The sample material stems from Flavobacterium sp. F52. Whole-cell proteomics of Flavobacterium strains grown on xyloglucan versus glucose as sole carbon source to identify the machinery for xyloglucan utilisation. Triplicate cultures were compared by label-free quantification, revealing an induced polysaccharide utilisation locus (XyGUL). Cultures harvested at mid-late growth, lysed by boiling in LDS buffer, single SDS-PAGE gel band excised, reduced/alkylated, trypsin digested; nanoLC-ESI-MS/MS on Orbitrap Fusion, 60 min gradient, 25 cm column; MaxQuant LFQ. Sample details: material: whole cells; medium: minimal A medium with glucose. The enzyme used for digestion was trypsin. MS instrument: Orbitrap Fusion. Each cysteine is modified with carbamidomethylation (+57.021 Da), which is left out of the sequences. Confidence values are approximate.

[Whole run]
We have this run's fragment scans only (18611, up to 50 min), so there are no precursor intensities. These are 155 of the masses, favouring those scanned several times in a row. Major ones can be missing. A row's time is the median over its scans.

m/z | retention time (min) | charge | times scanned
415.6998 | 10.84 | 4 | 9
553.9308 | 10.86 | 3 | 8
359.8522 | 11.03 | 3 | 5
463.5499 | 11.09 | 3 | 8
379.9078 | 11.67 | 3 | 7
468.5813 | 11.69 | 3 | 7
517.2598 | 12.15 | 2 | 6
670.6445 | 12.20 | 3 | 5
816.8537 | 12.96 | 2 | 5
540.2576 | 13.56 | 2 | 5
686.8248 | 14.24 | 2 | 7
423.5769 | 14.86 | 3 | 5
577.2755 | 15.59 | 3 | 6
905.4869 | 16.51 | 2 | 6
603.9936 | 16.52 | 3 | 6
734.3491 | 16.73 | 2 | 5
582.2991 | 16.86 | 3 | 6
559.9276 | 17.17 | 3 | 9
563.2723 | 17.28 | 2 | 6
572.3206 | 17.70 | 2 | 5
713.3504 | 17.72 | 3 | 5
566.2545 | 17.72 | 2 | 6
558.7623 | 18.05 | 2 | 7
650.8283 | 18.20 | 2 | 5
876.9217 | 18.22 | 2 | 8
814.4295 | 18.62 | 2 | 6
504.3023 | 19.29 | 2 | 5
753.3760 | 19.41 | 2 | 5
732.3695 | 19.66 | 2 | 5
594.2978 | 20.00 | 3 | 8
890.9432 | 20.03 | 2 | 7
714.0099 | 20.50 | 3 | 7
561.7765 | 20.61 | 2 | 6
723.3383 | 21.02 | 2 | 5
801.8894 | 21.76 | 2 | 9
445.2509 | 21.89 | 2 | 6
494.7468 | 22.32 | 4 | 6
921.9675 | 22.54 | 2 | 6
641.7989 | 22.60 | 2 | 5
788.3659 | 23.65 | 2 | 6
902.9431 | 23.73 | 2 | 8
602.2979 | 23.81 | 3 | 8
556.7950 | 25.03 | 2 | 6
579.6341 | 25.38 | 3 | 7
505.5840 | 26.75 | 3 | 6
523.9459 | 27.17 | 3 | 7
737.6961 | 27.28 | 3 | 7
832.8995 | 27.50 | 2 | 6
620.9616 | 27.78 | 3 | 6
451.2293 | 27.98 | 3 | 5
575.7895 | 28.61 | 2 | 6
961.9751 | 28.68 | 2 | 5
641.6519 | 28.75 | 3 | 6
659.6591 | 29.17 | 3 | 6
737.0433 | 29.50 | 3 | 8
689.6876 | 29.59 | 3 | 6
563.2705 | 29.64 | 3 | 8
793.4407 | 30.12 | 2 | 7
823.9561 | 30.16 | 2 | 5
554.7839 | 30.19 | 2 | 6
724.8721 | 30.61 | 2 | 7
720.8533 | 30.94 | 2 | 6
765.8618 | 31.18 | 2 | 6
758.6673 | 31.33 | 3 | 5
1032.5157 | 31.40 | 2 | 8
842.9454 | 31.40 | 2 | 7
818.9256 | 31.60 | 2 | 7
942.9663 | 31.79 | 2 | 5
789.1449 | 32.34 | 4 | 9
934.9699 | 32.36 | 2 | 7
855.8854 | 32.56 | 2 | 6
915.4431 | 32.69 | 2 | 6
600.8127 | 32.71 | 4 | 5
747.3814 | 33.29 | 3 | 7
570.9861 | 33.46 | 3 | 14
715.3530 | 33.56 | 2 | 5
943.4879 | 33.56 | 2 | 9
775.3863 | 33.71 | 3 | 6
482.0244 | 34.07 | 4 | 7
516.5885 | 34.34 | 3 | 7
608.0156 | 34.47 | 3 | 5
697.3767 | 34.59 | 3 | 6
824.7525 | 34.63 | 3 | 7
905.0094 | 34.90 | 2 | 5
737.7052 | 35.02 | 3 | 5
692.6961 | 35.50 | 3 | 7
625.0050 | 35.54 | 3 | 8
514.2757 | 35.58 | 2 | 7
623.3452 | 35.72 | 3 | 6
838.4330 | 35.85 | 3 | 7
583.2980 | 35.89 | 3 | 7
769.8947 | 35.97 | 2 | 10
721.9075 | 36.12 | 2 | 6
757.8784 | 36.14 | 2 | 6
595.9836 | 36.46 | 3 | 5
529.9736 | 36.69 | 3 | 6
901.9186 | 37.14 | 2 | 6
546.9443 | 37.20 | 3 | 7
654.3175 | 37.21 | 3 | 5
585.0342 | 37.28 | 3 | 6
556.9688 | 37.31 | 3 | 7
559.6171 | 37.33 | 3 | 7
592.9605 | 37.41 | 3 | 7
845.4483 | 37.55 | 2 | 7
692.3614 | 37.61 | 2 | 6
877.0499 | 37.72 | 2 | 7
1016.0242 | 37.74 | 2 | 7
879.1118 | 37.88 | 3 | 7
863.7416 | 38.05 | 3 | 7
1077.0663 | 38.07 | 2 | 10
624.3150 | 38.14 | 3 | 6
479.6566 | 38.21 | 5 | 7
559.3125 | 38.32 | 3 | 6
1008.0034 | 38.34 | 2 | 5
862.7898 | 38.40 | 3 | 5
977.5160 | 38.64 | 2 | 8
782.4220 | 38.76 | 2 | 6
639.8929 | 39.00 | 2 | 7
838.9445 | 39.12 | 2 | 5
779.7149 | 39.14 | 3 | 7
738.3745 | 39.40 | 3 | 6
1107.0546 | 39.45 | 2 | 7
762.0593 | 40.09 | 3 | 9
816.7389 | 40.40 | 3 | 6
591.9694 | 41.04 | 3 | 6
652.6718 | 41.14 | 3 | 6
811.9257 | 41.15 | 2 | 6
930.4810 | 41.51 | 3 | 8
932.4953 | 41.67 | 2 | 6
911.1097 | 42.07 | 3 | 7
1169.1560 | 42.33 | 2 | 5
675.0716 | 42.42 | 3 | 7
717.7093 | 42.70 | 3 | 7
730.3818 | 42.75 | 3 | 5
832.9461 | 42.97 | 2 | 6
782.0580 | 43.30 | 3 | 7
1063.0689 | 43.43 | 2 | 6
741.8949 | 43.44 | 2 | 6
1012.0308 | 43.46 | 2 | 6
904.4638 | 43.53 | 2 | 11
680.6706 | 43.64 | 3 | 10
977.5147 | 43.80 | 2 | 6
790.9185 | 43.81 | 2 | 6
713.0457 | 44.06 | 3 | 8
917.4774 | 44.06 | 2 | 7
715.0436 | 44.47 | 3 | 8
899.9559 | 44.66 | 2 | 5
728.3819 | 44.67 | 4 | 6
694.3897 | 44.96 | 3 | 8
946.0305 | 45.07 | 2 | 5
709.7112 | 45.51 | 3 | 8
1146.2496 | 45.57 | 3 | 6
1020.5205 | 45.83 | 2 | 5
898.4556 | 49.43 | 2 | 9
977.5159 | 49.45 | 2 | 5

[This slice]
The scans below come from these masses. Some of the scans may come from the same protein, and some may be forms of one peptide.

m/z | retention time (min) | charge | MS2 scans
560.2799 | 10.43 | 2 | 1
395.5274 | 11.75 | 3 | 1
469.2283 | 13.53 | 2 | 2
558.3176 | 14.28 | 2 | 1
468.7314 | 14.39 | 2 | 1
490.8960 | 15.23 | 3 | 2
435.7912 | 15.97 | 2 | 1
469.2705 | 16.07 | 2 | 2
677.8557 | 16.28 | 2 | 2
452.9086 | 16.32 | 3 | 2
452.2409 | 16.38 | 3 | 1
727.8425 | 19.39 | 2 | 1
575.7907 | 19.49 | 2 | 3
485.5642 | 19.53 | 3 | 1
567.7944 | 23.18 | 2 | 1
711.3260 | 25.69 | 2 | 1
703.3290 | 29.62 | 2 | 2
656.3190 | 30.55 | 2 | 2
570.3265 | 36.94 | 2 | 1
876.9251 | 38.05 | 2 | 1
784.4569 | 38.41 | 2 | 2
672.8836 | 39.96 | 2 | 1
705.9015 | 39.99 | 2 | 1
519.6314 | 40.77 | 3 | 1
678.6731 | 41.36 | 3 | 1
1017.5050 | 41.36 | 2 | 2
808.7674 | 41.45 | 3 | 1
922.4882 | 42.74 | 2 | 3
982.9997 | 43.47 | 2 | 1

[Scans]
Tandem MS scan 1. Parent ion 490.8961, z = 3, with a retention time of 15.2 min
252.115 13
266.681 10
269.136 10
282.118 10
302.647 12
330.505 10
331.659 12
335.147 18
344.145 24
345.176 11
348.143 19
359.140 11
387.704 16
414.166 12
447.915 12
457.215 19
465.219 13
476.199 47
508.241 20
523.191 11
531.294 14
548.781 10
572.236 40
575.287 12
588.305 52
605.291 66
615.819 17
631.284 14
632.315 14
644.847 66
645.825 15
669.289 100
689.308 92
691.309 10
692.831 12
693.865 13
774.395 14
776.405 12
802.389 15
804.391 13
Fragment annotation:
457.215	y3
572.236	y4
669.289	y5
335.147	y5++
476.199	b4
689.308	b7
802.389	b8
508.241	y4-CH4SO
605.291	y5-CH4SO
344.145	b3-H2O
774.395	a8
What it could be:
1) SHHNVGGLPDYM(+15.99)K (strong, 90%)
From: GMP synthase [glutamine-hydrolyzing] (guaA, A0A1G5E7M4, Flavobacterium anhuiense)

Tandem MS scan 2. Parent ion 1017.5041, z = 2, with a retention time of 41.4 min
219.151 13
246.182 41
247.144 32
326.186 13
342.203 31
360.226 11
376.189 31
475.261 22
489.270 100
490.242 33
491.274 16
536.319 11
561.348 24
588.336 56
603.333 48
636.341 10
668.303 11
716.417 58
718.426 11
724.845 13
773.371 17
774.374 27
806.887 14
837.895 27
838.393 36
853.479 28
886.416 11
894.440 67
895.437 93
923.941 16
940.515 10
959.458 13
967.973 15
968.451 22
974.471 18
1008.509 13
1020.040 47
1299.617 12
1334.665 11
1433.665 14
Fragment annotation:
246.182	y2
490.242	y4
603.333	y5
716.417	y6
853.479	y7
940.515	y8
1299.617	y11
773.371	y13++
837.895	y14++
894.440	y15++
967.973	y16++
247.144	b2
360.226	b3
489.270	b4
588.336	b5
959.458	y16-NH3++
219.151	a2
1008.509	parent-H2O++
342.203	IEV internal
376.189	EVF internal
838.393	y14++ isotope
What it could be:
1) VFIEVFDDESHLLEDVK (very strong, 99%)
From: GMP synthase [glutamine-hydrolyzing] (guaA, A0A1G5E7M4, Flavobacterium anhuiense)

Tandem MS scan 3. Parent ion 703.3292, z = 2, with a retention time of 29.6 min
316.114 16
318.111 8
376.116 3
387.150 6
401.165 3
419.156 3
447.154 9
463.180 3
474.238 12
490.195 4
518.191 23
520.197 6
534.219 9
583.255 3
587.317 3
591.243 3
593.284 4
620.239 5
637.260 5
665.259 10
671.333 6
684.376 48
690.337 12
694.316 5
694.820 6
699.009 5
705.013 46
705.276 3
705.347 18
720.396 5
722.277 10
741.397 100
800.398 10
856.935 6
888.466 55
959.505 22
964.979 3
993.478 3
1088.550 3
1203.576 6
Fragment annotation:
474.238	y4
587.317	y5
684.376	y6
741.397	y7
888.466	y8
959.505	y9
1088.550	y10
1203.576	y11
318.111	b3
447.154	b4
518.191	b5
665.259	b6
722.277	b7
593.284	y11-H2O++
419.156	a4
490.195	a5
637.260	a6
694.316	parent-H2O++
694.820	parent-NH3++
316.114	DEA internal
376.116	MDE internal
463.180	DEAF internal
What it could be:
1) AMDEAFGPLGNQR (very strong, 99%)
From: Periplasmic chaperone PpiD (NU08_1019, A0A444W388, Flavobacterium anhuiense)

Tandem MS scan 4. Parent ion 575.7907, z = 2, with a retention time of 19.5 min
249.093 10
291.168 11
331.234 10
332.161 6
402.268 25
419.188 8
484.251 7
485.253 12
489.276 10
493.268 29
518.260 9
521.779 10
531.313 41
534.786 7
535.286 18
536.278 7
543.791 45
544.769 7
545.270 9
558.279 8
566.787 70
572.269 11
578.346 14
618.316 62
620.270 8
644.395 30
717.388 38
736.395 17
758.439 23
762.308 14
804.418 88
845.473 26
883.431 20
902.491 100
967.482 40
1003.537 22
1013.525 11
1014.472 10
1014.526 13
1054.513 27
Fragment annotation:
331.234	y3
402.268	y4
531.313	y5
644.395	y6
1003.537	y10
620.270	b6
493.268	y10-H2O++
543.791	parent-CH4SO++
566.787	parent-H2O++
What it could be:
1) M(+15.99)QGSSLEAIAK (very strong, 99%)
From: Periplasmic chaperone PpiD (NU08_1019, A0A444W388, Flavobacterium anhuiense)

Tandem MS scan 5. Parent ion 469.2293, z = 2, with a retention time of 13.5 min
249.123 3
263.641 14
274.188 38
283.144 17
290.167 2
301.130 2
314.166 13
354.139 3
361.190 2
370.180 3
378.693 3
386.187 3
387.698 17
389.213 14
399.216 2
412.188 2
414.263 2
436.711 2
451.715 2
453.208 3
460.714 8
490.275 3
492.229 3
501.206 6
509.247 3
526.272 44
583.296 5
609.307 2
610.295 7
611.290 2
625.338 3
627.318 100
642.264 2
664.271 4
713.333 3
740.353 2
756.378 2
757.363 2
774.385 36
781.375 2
Fragment annotation:
274.188	y2
389.213	y3
526.272	y4
263.641	y4++
627.318	y5
314.166	y5++
774.385	y6
387.698	y6++
412.188	b3
664.271	b5
509.247	y4-NH3
609.307	y5-H2O
610.295	y5-NH3
756.378	y6-H2O
757.363	y6-NH3
378.693	y6-H2O++
283.144	a2
460.714	parent-NH3++
249.123	FT internal
354.139	THD internal
453.208	THDV internal
501.206	FTHD internal
What it could be:
1) YFTHDVR (very strong, 99%)
From: Fumarate hydratase class I (NU08_2947, A0A444VWW3, Flavobacterium anhuiense)

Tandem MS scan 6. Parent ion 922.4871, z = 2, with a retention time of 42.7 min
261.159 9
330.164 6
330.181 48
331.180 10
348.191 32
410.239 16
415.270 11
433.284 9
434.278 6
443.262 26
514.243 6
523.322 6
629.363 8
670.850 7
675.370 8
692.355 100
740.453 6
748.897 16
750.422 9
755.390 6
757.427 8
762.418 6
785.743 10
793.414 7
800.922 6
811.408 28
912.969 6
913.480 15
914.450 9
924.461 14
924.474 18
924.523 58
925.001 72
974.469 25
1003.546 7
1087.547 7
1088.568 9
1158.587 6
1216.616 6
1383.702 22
Fragment annotation:
811.408	y7
974.469	y8
1087.547	y9
1158.587	y10
1383.702	y13
692.355	y13++
748.897	y14++
261.159	b2
348.191	b3
629.363	b6
757.427	b8
330.181	b3-H2O
443.262	b4-H2O
913.480	parent-H2O++
410.239	PAGAI internal
What it could be:
1) LFSLPAGAIYGPYVYGR (very strong, 99%)
From: Periplasmic chaperone PpiD (NU08_1019, A0A444W388, Flavobacterium anhuiense)

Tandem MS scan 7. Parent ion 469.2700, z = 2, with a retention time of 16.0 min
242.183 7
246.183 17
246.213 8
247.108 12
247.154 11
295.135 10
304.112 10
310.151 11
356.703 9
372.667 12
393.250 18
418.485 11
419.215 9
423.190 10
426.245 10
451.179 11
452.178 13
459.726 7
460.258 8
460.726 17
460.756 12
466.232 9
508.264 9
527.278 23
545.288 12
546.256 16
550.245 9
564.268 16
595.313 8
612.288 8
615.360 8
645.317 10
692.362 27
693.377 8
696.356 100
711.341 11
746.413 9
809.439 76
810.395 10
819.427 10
Fragment annotation:
246.183	y2
393.250	y3
595.313	y5
696.356	y6
809.439	y7
242.183	b2
545.288	b5
692.362	b6
527.278	b5-H2O
460.258	parent-H2O++
460.756	parent-NH3++
304.112	TSD internal
451.179	TSDF internal
What it could be:
1) KITSDFVK (very strong, 98%)
From: Fumarate hydratase class I (NU08_2947, A0A444VWW3, Flavobacterium anhuiense)

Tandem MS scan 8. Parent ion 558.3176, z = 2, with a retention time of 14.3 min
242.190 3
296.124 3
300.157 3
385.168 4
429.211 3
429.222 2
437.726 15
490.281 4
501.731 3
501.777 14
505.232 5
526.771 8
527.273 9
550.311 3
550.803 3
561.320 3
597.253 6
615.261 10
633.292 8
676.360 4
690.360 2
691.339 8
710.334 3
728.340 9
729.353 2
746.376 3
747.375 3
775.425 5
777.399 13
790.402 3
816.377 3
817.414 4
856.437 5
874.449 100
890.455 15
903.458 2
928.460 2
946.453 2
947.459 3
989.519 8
Fragment annotation:
490.281	y4
561.320	y5
676.360	y6
777.399	y7
874.449	y8
437.726	y8++
501.777	y9++
242.190	b2
856.437	b8
429.211	y8-NH3++
385.168	PTDA internal
615.261	PTDATE internal
What it could be:
1) IKPTDATELK (very strong, 99%)
From: Acyl-CoA hydrolase (BB050_01620, A0A1G5C2T4, Flavobacterium anhuiense)

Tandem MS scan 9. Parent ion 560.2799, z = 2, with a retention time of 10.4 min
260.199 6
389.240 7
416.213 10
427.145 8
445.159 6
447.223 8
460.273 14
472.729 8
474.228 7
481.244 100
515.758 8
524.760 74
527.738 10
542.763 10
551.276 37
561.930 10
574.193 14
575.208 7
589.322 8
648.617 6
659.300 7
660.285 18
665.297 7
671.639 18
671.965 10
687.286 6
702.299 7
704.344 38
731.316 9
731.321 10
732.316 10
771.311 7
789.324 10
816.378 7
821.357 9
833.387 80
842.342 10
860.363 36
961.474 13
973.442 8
Fragment annotation:
260.199	y2
389.240	y3
460.273	y4
589.322	y5
704.344	y6
833.387	y7
961.474	y8
481.244	y8++
524.760	y9++
416.213	b4
660.285	b6
731.321	b7
860.363	b8
973.442	b9
472.729	y8-NH3++
515.758	y9-H2O++
842.342	b8-H2O
551.276	parent-H2O++
445.159	EDEA internal
What it could be:
1) ASKEDEAEIK (very strong, 99%)
From: Periplasmic chaperone PpiD (NU08_1019, A0A444W388, Flavobacterium anhuiense)

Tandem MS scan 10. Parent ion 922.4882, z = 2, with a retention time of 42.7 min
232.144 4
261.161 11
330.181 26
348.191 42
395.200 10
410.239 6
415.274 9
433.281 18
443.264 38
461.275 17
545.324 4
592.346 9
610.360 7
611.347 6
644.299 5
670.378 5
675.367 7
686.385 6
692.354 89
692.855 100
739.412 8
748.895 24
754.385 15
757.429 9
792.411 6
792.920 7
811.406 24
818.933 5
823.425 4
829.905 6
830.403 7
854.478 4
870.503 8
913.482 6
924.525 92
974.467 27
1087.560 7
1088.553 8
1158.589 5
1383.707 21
The same precursor as scan 6 and at about the same time. Shared peaks include scan 6's b8, y7, y8, y9, y10, y13, y13++ and y14++.
Fragment annotation:
232.144	y2
395.200	y3
754.385	y6
811.406	y7
974.467	y8
1087.560	y9
1158.589	y10
1383.707	y13
692.354	y13++
748.895	y14++
792.411	y15++
261.161	b2
348.191	b3
461.275	b4
686.385	b7
757.429	b8
870.503	b9
330.181	b3-H2O
443.264	b4-H2O
611.347	b6-H2O
739.412	b8-H2O
433.281	a4
913.482	parent-H2O++
410.239	PAGAI internal
692.855	y13++ isotope
792.920	y15++ isotope
What it could be:
1) LFSLPAGAIYGPYVYGR (very strong, 99%)
From: Periplasmic chaperone PpiD (NU08_1019, A0A444W388, Flavobacterium anhuiense)

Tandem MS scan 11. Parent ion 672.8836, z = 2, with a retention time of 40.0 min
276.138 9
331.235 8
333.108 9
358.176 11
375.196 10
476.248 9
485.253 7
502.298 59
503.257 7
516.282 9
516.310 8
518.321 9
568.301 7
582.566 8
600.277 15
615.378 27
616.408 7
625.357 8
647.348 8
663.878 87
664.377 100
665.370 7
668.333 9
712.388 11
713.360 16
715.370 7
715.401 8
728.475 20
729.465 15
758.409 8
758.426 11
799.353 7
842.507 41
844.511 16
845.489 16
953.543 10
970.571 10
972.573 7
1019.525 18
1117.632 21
Fragment annotation:
331.235	y3
502.298	y5
615.378	y6
728.475	y7
842.507	y8
970.571	y9
1117.632	y10
375.196	b3
503.257	b4
953.543	y9-NH3
358.176	b3-NH3
485.253	b4-H2O
600.277	b5-NH3
712.388	b6-H2O
713.360	b6-NH3
663.878	parent-H2O++
664.377	parent-NH3++
What it could be:
1) QVFQNLIGNALK (very strong, 99%)
From: histidine kinase (SAMN02927916_2415, A0ABY0LR41, Flavobacterium anhuiense)

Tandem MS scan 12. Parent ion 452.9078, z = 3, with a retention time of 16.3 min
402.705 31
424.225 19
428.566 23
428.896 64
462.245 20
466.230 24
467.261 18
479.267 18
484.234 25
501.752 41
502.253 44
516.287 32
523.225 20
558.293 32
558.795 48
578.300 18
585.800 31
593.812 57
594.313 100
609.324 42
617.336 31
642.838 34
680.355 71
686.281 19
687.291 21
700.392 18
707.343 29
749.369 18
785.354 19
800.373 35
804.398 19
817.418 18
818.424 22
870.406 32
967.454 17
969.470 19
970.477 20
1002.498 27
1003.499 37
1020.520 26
Fragment annotation:
609.324	y5
680.355	y6
466.230	y8++
1002.498	y9
501.752	y9++
558.293	y10++
593.812	y11++
817.418	b9
467.261	PAIAN internal
502.253	y9++ isotope
558.795	y10++ isotope
594.313	y11++ isotope
818.424	b9 isotope
1003.499	y9 isotope
What it could be:
1) APAIANHAAYVEK picked at isotope +2 (very strong, 99%)
From: Periplasmic chaperone PpiD (NU08_1019, A0A444W388, Flavobacterium anhuiense)

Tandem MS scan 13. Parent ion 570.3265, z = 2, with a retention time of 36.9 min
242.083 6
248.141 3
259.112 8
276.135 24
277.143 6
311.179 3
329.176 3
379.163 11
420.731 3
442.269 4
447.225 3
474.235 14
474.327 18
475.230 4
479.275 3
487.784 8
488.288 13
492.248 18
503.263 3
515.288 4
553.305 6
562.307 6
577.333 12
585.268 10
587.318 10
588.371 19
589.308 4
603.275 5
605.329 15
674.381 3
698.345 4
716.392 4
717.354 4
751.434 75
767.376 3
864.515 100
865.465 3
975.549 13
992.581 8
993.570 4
Fragment annotation:
474.327	y4
588.371	y5
751.434	y6
864.515	y7
992.581	y8
276.135	b2
767.376	b6
487.784	y8-H2O++
488.288	y8-NH3++
259.112	b2-NH3
975.549	b8-H2O
248.141	a2
379.163	YNT internal
442.269	NTLI internal
492.248	IYNT internal
What it could be:
1) FQIYNTLIK (very strong, 99%)
From: Periplasmic chaperone PpiD (NU08_1019, A0A444W388, Flavobacterium anhuiense)

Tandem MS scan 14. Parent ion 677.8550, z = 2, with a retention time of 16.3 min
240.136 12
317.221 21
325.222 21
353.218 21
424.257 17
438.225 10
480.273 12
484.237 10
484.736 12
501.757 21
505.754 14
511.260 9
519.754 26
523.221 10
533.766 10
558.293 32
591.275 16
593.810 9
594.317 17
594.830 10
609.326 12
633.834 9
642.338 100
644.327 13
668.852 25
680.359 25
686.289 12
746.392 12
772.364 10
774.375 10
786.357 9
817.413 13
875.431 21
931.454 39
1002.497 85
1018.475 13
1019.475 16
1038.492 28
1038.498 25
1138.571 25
Fragment annotation:
609.326	y5
680.359	y6
817.413	y7
931.454	y8
1002.497	y9
501.757	y9++
558.293	y10++
593.810	y11++
642.338	y12++
240.136	b3
353.218	b4
424.257	b5
746.392	b8
633.834	y12-NH3++
325.222	a4
668.852	parent-H2O++
What it could be:
1) APAIANHAAYVEK (very strong, 99%)
From: Periplasmic chaperone PpiD (NU08_1019, A0A444W388, Flavobacterium anhuiense)

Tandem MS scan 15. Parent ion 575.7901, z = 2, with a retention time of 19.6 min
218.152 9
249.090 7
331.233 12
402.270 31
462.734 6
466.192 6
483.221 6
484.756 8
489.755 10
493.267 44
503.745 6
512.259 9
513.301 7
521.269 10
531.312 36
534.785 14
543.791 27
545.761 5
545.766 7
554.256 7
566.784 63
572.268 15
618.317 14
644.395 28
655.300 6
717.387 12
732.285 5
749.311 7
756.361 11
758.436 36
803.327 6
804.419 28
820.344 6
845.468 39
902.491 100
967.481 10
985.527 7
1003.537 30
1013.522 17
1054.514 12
Same precursor as scan 4 and at about the same time. Recurring here: that scan's y3, y4, y5, y6 and y10.
Fragment annotation:
218.152	y2
331.233	y3
402.270	y4
531.312	y5
644.395	y6
1003.537	y10
749.311	b7
820.344	b8
513.301	y5-H2O
985.527	y10-H2O
493.267	y10-H2O++
732.285	b7-NH3
803.327	b8-NH3
543.791	parent-CH4SO++
566.784	parent-H2O++
What it could be:
1) M(+15.99)QGSSLEAIAK (very strong, 99%)
From: Periplasmic chaperone PpiD (NU08_1019, A0A444W388, Flavobacterium anhuiense)

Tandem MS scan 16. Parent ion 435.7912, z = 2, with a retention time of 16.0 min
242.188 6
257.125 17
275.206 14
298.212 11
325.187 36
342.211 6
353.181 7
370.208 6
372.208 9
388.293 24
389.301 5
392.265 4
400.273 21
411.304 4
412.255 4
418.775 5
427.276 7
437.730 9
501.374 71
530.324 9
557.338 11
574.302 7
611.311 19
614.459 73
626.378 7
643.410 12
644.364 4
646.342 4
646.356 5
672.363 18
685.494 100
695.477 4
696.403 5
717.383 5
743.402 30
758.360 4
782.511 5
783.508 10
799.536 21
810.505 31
Fragment annotation:
275.206	y2
388.293	y3
685.494	y6
799.536	y7
400.273	y7++
412.255	b4
782.511	y7-NH3
427.276	parent-NH3++
298.212	IIA internal
What it could be:
1) ANIIALKK (strong, 95%)
From: histidine kinase (SAMN02927916_2415, A0ABY0LR41, Flavobacterium anhuiense)

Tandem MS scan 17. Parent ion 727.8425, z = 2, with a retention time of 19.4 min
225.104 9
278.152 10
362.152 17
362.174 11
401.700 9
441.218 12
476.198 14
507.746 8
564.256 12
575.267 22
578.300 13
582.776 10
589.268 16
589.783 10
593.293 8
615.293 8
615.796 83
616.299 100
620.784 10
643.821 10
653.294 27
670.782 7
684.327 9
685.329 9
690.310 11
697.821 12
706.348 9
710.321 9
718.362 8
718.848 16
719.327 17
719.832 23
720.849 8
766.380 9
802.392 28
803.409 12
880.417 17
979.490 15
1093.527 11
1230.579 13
Relative to scan 1, the neutral mass is about 16.00 Da lighter. The peaks in common include scan 1's b4 and b8. Moved by the same mass: that scan's y3 to 441.218, y5 to 653.294.
Fragment annotation:
278.152	y2
441.218	y3
653.294	y5
766.380	y6
880.417	y8
979.490	y9
1093.527	y10
1230.579	y11
615.796	y11++
684.327	y12++
362.152	b3
476.198	b4
575.267	b5
802.392	b8
401.700	b8++
507.746	b10++
589.268	b11++
718.848	parent-H2O++
719.327	parent-NH3++
616.299	y11++ isotope
719.832	parent-NH3++ isotope
What it could be:
1) SHHNVGGLPDYMK (very strong, 99%)
From: GMP synthase [glutamine-hydrolyzing] (guaA, A0A1G5E7M4, Flavobacterium anhuiense)

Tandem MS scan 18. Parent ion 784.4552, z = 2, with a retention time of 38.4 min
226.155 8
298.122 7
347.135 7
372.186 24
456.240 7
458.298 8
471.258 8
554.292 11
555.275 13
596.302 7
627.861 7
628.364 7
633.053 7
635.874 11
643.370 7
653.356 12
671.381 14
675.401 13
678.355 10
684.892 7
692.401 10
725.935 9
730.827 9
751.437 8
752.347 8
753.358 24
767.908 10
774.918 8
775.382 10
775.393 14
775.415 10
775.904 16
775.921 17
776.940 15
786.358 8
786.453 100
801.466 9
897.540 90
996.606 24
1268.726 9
Fragment annotation:
897.540	y8
996.606	y9
1268.726	y12
671.381	b7
675.401	y13-H2O++
554.292	b6-H2O
555.275	b6-NH3
653.356	b7-H2O
372.186	VNSA internal
What it could be:
1) TVVNSAVPIDVINVK (weak, 60%)
From: Ferric enterobactin receptor (pfeA_1, A0AAC9GGN3, Flavobacterium anhuiense), if the peptide is right

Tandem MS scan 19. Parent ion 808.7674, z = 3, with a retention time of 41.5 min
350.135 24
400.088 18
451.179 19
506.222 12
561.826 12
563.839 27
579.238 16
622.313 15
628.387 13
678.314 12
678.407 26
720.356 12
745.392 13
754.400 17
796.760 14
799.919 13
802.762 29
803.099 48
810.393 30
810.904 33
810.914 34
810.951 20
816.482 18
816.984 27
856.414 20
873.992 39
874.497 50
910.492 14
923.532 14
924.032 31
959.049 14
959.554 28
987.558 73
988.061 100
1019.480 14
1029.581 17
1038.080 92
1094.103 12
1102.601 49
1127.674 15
Fragment annotation:
873.992	y15++
923.532	y16++
959.049	y17++
987.558	y18++
1038.080	y19++
1102.601	y20++
350.135	b3
451.179	b4
579.238	b6
678.314	b7
1029.581	y19-NH3++
1094.103	y20-NH3++
802.762	parent-H2O+++
803.099	parent-NH3+++
874.497	y15++ isotope
959.554	y17++ isotope
988.061	y18++ isotope
What it could be:
1) GYETGAVEYITKPVDSDLLILK (strong, 90%)
From: histidine kinase (SAMN02927916_2415, A0ABY0LR41, Flavobacterium anhuiense)

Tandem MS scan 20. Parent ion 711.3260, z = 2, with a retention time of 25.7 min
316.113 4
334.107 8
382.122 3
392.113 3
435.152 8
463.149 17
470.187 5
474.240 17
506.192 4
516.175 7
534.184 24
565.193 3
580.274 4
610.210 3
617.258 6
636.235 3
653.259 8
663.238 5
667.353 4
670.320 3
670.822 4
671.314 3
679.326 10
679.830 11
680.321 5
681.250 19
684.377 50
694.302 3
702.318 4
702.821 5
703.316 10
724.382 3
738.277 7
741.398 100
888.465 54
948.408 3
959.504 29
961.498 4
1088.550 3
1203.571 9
Compared with scan 3, the neutral mass is about 15.99 Da heavier. Recurring here: scan 3's y4, y6, y7, y8, y9, y10 and y11. Moved by the same mass: that scan's b3 to 334.107, b4 to 463.149, b5 to 534.184, b6 to 681.250, b7 to 738.277.
Fragment annotation:
474.240	y4
684.377	y6
741.398	y7
888.465	y8
959.504	y9
1088.550	y10
1203.571	y11
334.107	b3
463.149	b4
534.184	b5
681.250	b6
738.277	b7
948.408	b9
667.353	y6-NH3
470.187	b5-CH4SO
516.175	b5-H2O
617.258	b6-CH4SO
663.238	b6-H2O
435.152	a4
506.192	a5
653.259	a6
679.326	parent-CH4SO++
702.318	parent-H2O++
316.113	DEA internal
392.113	M(+15.99)DE internal
679.830	parent-CH4SO++ isotope
702.821	parent-H2O++ isotope
What it could be:
1) AM(+15.99)DEAFGPLGNQR (very strong, 99%)
From: Periplasmic chaperone PpiD (NU08_1019, A0A444W388, Flavobacterium anhuiense)

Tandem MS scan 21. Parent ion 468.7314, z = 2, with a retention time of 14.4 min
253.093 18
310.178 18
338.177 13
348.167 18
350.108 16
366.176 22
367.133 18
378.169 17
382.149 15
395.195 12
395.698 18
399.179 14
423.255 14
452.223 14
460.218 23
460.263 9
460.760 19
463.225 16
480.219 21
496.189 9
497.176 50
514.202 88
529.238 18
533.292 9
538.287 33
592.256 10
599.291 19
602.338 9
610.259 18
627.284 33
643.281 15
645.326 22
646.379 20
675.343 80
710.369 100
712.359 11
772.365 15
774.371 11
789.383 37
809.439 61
Fragment annotation:
310.178	y2
423.255	y3
538.287	y4
675.343	y5
338.177	y5++
789.383	y6
395.195	y6++
399.179	b3
514.202	b4
627.284	b5
772.365	y6-NH3
382.149	b3-NH3
496.189	b4-H2O
497.176	b4-NH3
610.259	b5-NH3
599.291	a5
460.218	parent-NH3++
253.093	HD internal
366.176	HDI internal
367.133	NHD internal
480.219	NHDI internal
529.238	HDIY internal
What it could be:
1) FNHDIYK (very strong, 99%)
From: Elongation factor P (efp, A0A1G5FXX1, Flavobacterium anhuiense)

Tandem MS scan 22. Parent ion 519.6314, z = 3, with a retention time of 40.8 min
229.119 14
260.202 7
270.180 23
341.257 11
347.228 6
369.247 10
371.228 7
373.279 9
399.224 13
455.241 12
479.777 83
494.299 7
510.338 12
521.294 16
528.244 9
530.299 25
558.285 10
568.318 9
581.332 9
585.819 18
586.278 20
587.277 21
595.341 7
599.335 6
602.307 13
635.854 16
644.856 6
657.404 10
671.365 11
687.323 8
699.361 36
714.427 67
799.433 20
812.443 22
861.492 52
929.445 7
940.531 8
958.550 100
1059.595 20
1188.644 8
Fragment annotation:
260.202	y2
373.279	y3
510.338	y4
657.404	y5
714.427	y6
861.492	y7
958.550	y8
479.777	y8++
1059.595	y9
530.299	y9++
1188.644	y10
270.180	b3
369.247	b4
599.335	b6
521.294	y9-H2O++
585.819	y10-H2O++
635.854	y11-NH3++
581.332	b6-H2O
229.119	VE internal
399.224	GLVE internal
455.241	GFHI internal
586.278	PFGFH internal
699.361	PFGFHI internal
What it could be:
1) VGLVETPFGFHIIK (very strong, 99%)
From: Periplasmic chaperone PpiD (NU08_1019, A0A444W388, Flavobacterium anhuiense)

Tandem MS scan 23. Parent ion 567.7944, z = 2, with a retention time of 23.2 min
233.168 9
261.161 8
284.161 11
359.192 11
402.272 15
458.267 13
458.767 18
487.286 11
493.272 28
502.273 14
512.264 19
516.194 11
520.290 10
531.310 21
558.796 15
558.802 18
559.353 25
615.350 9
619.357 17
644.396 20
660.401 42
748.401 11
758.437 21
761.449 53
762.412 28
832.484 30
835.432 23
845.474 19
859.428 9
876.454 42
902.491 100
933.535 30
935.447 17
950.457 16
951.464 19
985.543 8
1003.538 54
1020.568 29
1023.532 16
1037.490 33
Compared with scan 15, the neutral mass is about 15.99 Da lighter. Shared peaks include that scan's y4, y5, y6 and y10.
Fragment annotation:
402.272	y4
531.310	y5
644.396	y6
1003.538	y10
502.273	y10++
493.272	y10-H2O++
What it could be:
1) MQGSSLEAIAK (strong, 90%)
From: Periplasmic chaperone PpiD (NU08_1019, A0A444W388, Flavobacterium anhuiense)

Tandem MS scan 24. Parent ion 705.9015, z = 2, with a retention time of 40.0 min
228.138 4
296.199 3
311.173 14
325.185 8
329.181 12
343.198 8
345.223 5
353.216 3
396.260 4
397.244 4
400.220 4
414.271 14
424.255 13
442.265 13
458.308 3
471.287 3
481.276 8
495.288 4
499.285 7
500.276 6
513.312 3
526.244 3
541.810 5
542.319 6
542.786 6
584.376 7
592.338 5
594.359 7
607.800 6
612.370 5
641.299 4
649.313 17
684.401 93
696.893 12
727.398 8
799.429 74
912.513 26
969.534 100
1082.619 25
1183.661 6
Fragment annotation:
345.223	y3
458.308	y4
684.401	y6
799.429	y7
400.220	y7++
912.513	y8
969.534	y9
1082.619	y10
541.810	y10++
1183.661	y11
592.338	y11++
329.181	b4
442.265	b5
499.285	b6
612.370	b7
727.398	b8
311.173	b4-H2O
424.255	b5-H2O
481.276	b6-H2O
594.359	b7-H2O
414.271	a5
584.376	a7
696.893	parent-H2O++
343.198	GATL internal
What it could be:
1) VGATLGIDPELLGR (very strong, 99%)
From: GMP synthase [glutamine-hydrolyzing] (guaA, A0A1G5E7M4, Flavobacterium anhuiense)

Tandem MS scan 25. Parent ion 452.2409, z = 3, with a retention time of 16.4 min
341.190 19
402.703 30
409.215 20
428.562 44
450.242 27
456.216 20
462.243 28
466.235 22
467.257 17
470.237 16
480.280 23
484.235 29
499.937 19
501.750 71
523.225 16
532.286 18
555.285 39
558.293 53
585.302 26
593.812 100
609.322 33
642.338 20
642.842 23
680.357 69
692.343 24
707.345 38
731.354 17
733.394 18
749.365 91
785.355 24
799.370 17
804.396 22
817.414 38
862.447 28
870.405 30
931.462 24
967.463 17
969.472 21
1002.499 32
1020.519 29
The same neutral mass as scan 14, in a different charge state and at about the same time. Shared peaks include scan 14's y6, y7, y8, y9, y9++, y10++, y11++ and y12++.
Fragment annotation:
609.322	y5
680.357	y6
817.414	y7
931.462	y8
466.235	y8++
1002.499	y9
501.750	y9++
558.293	y10++
593.812	y11++
642.338	y12++
428.562	y12+++
409.215	b9++
585.302	y11-NH3++
467.257	PAIAN internal
642.842	y12++ isotope
What it could be:
1) APAIANHAAYVEK (very strong, 99%)
From: Periplasmic chaperone PpiD (NU08_1019, A0A444W388, Flavobacterium anhuiense)

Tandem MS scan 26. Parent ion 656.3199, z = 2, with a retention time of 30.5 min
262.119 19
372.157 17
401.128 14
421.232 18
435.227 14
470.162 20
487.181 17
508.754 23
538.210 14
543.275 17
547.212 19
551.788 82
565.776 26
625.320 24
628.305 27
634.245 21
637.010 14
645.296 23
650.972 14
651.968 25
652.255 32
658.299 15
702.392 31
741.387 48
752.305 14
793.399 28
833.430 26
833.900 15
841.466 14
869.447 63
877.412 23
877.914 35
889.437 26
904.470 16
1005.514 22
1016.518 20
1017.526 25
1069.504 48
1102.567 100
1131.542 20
Fragment annotation:
1069.504	y8
628.305	b5
741.387	b6
869.447	b7
435.227	b7++
1016.518	b8
1017.526	b8 isotope
What it could be:
1) IEDNRLQFNY (very strong, 99%)
From: Periplasmic chaperone PpiD (NU08_1019, A0A444W388, Flavobacterium anhuiense)

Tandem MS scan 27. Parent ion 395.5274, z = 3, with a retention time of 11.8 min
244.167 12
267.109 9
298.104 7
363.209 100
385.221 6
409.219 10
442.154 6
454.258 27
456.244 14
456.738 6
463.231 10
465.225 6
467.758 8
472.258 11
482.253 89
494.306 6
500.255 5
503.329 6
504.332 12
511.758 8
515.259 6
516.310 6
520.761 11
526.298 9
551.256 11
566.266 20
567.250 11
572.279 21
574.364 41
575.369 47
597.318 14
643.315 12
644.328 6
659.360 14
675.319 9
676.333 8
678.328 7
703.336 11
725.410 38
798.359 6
Fragment annotation:
244.167	y2
472.258	y4
725.410	y6
363.209	y6++
456.244	y8++
520.761	y9++
511.758	y9-H2O++
442.154	b5-H2O
482.253	PRPM internal
What it could be:
1) GSEADPRPMPK (very strong, 99%)
From: Ferredoxin (NU08_0813, A0A444W2E2, Flavobacterium anhuiense)

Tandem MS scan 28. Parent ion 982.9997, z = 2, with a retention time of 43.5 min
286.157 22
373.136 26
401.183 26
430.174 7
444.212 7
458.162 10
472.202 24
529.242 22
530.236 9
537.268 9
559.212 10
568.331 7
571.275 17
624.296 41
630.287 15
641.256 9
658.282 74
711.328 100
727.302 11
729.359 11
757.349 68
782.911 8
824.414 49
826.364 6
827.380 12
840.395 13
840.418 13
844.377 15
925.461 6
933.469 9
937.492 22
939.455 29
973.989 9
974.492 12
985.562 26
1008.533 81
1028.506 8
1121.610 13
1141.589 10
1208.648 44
Fragment annotation:
537.268	y4
624.296	y5
711.328	y6
824.414	y7
937.492	y8
1008.533	y9
1121.610	y10
1208.648	y11
782.911	y14++
840.418	y15++
933.469	y16++
286.157	b2
401.183	b3
529.242	b4
658.282	b5
757.349	b6
844.377	b7
1028.506	b9
1141.589	b10
641.256	b5-NH3
826.364	b7-H2O
939.455	b8-H2O
630.287	a5
729.359	a6
973.989	parent-H2O++
974.492	parent-NH3++
373.136	DQE internal
430.174	WDQ internal
472.202	DQEV internal
559.212	WDQE internal
What it could be:
1) VWDQEVSIALLSSQFDK (very strong, 99%)
From: Periplasmic chaperone PpiD (NU08_1019, A0A444W388, Flavobacterium anhuiense)

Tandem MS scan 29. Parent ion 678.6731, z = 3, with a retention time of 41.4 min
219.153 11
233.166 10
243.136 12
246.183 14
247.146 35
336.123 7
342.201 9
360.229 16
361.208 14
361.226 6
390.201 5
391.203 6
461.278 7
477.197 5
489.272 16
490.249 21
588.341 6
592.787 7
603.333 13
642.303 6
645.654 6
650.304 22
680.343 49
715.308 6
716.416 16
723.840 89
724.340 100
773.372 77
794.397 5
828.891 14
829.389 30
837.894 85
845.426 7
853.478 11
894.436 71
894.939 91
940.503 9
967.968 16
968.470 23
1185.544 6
The same neutral mass as scan 2, at another charge and at about the same time. The peaks in common include that scan's y5, y6, y7, y8, y13++, y14++, y15++ and y16++.
Fragment annotation:
246.183	y2
361.208	y3
490.249	y4
603.333	y5
716.416	y6
853.478	y7
940.503	y8
592.787	y10++
650.304	y11++
723.840	y12++
773.372	y13++
837.894	y14++
894.436	y15++
967.968	y16++
247.146	b2
360.229	b3
489.272	b4
588.341	b5
828.891	y14-H2O++
829.389	y14-NH3++
219.153	a2
461.278	a4
342.201	IEV internal
390.201	FIE internal
477.197	VFDD internal
724.340	y12++ isotope
894.939	y15++ isotope
968.470	y16++ isotope
What it could be:
1) VFIEVFDDESHLLEDVK (very strong, 99%)
From: GMP synthase [glutamine-hydrolyzing] (guaA, A0A1G5E7M4, Flavobacterium anhuiense)

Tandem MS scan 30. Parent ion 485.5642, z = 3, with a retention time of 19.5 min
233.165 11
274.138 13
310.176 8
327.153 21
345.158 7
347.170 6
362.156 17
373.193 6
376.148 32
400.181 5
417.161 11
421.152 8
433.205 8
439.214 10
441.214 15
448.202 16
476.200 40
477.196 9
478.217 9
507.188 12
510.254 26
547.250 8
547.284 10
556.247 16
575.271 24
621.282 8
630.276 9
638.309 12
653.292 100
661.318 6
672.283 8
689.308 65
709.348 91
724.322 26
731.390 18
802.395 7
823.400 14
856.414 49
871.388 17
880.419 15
The same neutral mass as scan 17, in a different charge state and at about the same time. Recurring here: that scan's b3, b4, b5, b8, y3, y5 and y8.
Fragment annotation:
441.214	y3
556.247	y4
653.292	y5
327.153	y5++
823.400	y7
880.419	y8
362.156	b3
476.200	b4
575.271	b5
689.308	b7
345.158	b7++
802.395	b8
672.283	b7-NH3
448.202	a4
661.318	a7
376.148	PDY internal
507.188	PDYM internal
What it could be:
1) SHHNVGGLPDYMK (moderate, 80%)
2) SHHNVGGLPDFM(+15.99)K (very weak, 20%)
From: GMP synthase [glutamine-hydrolyzing] (guaA, A0A1G5E7M4, Flavobacterium anhuiense), if the peptide is right

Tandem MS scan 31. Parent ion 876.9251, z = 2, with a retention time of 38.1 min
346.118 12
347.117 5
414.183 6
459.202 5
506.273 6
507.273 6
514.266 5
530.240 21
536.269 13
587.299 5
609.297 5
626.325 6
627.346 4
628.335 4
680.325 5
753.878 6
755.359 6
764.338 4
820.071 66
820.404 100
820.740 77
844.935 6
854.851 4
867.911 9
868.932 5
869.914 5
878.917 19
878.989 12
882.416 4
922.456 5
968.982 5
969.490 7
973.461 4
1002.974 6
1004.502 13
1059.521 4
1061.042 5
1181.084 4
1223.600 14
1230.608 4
Fragment annotation:
680.325	y6
922.456	y8
1223.600	y11
346.118	b3
459.202	b4
530.240	b5
867.911	parent-H2O++
What it could be:
1) CNAIAPGFIETEMTAK (strong, 90%)
From: 3-oxoacyl-[acyl-carrier-protein] reductase (fabG_6, A0A1G5FVN8, Flavobacterium anhuiense)

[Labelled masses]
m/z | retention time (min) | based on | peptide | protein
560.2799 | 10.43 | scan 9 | ASKEDEAEIK | Periplasmic chaperone PpiD (A0A444W388)
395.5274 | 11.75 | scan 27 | GSEADPRPMPK | Ferredoxin (A0A444W2E2)
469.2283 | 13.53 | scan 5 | YFTHDVR | Fumarate hydratase class I (A0A444VWW3)
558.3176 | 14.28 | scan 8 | IKPTDATELK | Acyl-CoA hydrolase (A0A1G5C2T4)
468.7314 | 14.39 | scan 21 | FNHDIYK | efp
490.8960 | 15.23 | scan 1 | SHHNVGGLPDYM(+15.99)K | guaA
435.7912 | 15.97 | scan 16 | ANIIALKK | histidine kinase (A0ABY0LR41)
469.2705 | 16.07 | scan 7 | KITSDFVK | Fumarate hydratase class I (A0A444VWW3)
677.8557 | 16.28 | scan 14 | APAIANHAAYVEK | Periplasmic chaperone PpiD (A0A444W388)
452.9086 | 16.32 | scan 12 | APAIANHAAYVEK picked at isotope +2 | Periplasmic chaperone PpiD (A0A444W388)
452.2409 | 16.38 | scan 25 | APAIANHAAYVEK | Periplasmic chaperone PpiD (A0A444W388)
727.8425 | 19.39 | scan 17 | SHHNVGGLPDYMK | guaA
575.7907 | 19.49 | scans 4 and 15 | M(+15.99)QGSSLEAIAK | Periplasmic chaperone PpiD (A0A444W388)
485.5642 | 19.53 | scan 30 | SHHNVGGLPDYMK (uncertain) | guaA, if the peptide is right
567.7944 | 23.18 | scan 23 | MQGSSLEAIAK | Periplasmic chaperone PpiD (A0A444W388)
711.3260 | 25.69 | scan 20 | AM(+15.99)DEAFGPLGNQR | Periplasmic chaperone PpiD (A0A444W388)
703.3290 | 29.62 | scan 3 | AMDEAFGPLGNQR | Periplasmic chaperone PpiD (A0A444W388)
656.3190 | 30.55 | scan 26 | IEDNRLQFNY | Periplasmic chaperone PpiD (A0A444W388)
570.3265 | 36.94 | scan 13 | FQIYNTLIK | Periplasmic chaperone PpiD (A0A444W388)
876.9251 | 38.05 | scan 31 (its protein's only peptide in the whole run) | CNAIAPGFIETEMTAK | 3-oxoacyl-[acyl-carrier-protein] reductase (A0A1G5FVN8) (rests on one peptide)
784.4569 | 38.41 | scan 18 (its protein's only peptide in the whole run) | TVVNSAVPIDVINVK (uncertain) | Ferric enterobactin receptor (A0AAC9GGN3), if the peptide is right (rests on one peptide)
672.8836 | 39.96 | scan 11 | QVFQNLIGNALK | histidine kinase (A0ABY0LR41)
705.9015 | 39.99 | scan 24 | VGATLGIDPELLGR | guaA
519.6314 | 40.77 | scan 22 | VGLVETPFGFHIIK | Periplasmic chaperone PpiD (A0A444W388)
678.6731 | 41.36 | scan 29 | VFIEVFDDESHLLEDVK | guaA
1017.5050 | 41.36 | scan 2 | VFIEVFDDESHLLEDVK | guaA
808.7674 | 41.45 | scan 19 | GYETGAVEYITKPVDSDLLILK | histidine kinase (A0ABY0LR41)
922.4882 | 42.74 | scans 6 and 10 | LFSLPAGAIYGPYVYGR | Periplasmic chaperone PpiD (A0A444W388)
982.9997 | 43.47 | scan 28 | VWDQEVSIALLSSQFDK | Periplasmic chaperone PpiD (A0A444W388)

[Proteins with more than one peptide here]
- Scans 1, 2, 17, 24 and 29: 3 peptides of GMP synthase [glutamine-hydrolyzing] (guaA, A0A1G5E7M4, Flavobacterium anhuiense). These scans cover residues 299-315, 341-353 and 371-384 of its 509 residues. Scan 30 may belong here too.
- Scans 3, 4, 6, 9, 10, 12, 13, 14, 15, 20, 22, 23, 25, 26 and 28: 9 peptides of Periplasmic chaperone PpiD (NU08_1019, A0A444W388, Flavobacterium anhuiense). These scans cover residues 79-95, 160-168, 241-250, 312-328, 431-444, 506-518, 584-594, 656-668 and 690-699 of its 699 residues.
- Scans 5 and 7: 2 peptides of Fumarate hydratase class I (NU08_2947, A0A444VWW3, Flavobacterium anhuiense). These scans cover residues 21-28 and 291-297 of its 534 residues.
- Scans 11, 16 and 19: 3 peptides of histidine kinase (SAMN02927916_2415, A0ABY0LR41, Flavobacterium anhuiense). These scans cover residues 10-17, 92-113 and 286-297 of its 404 residues.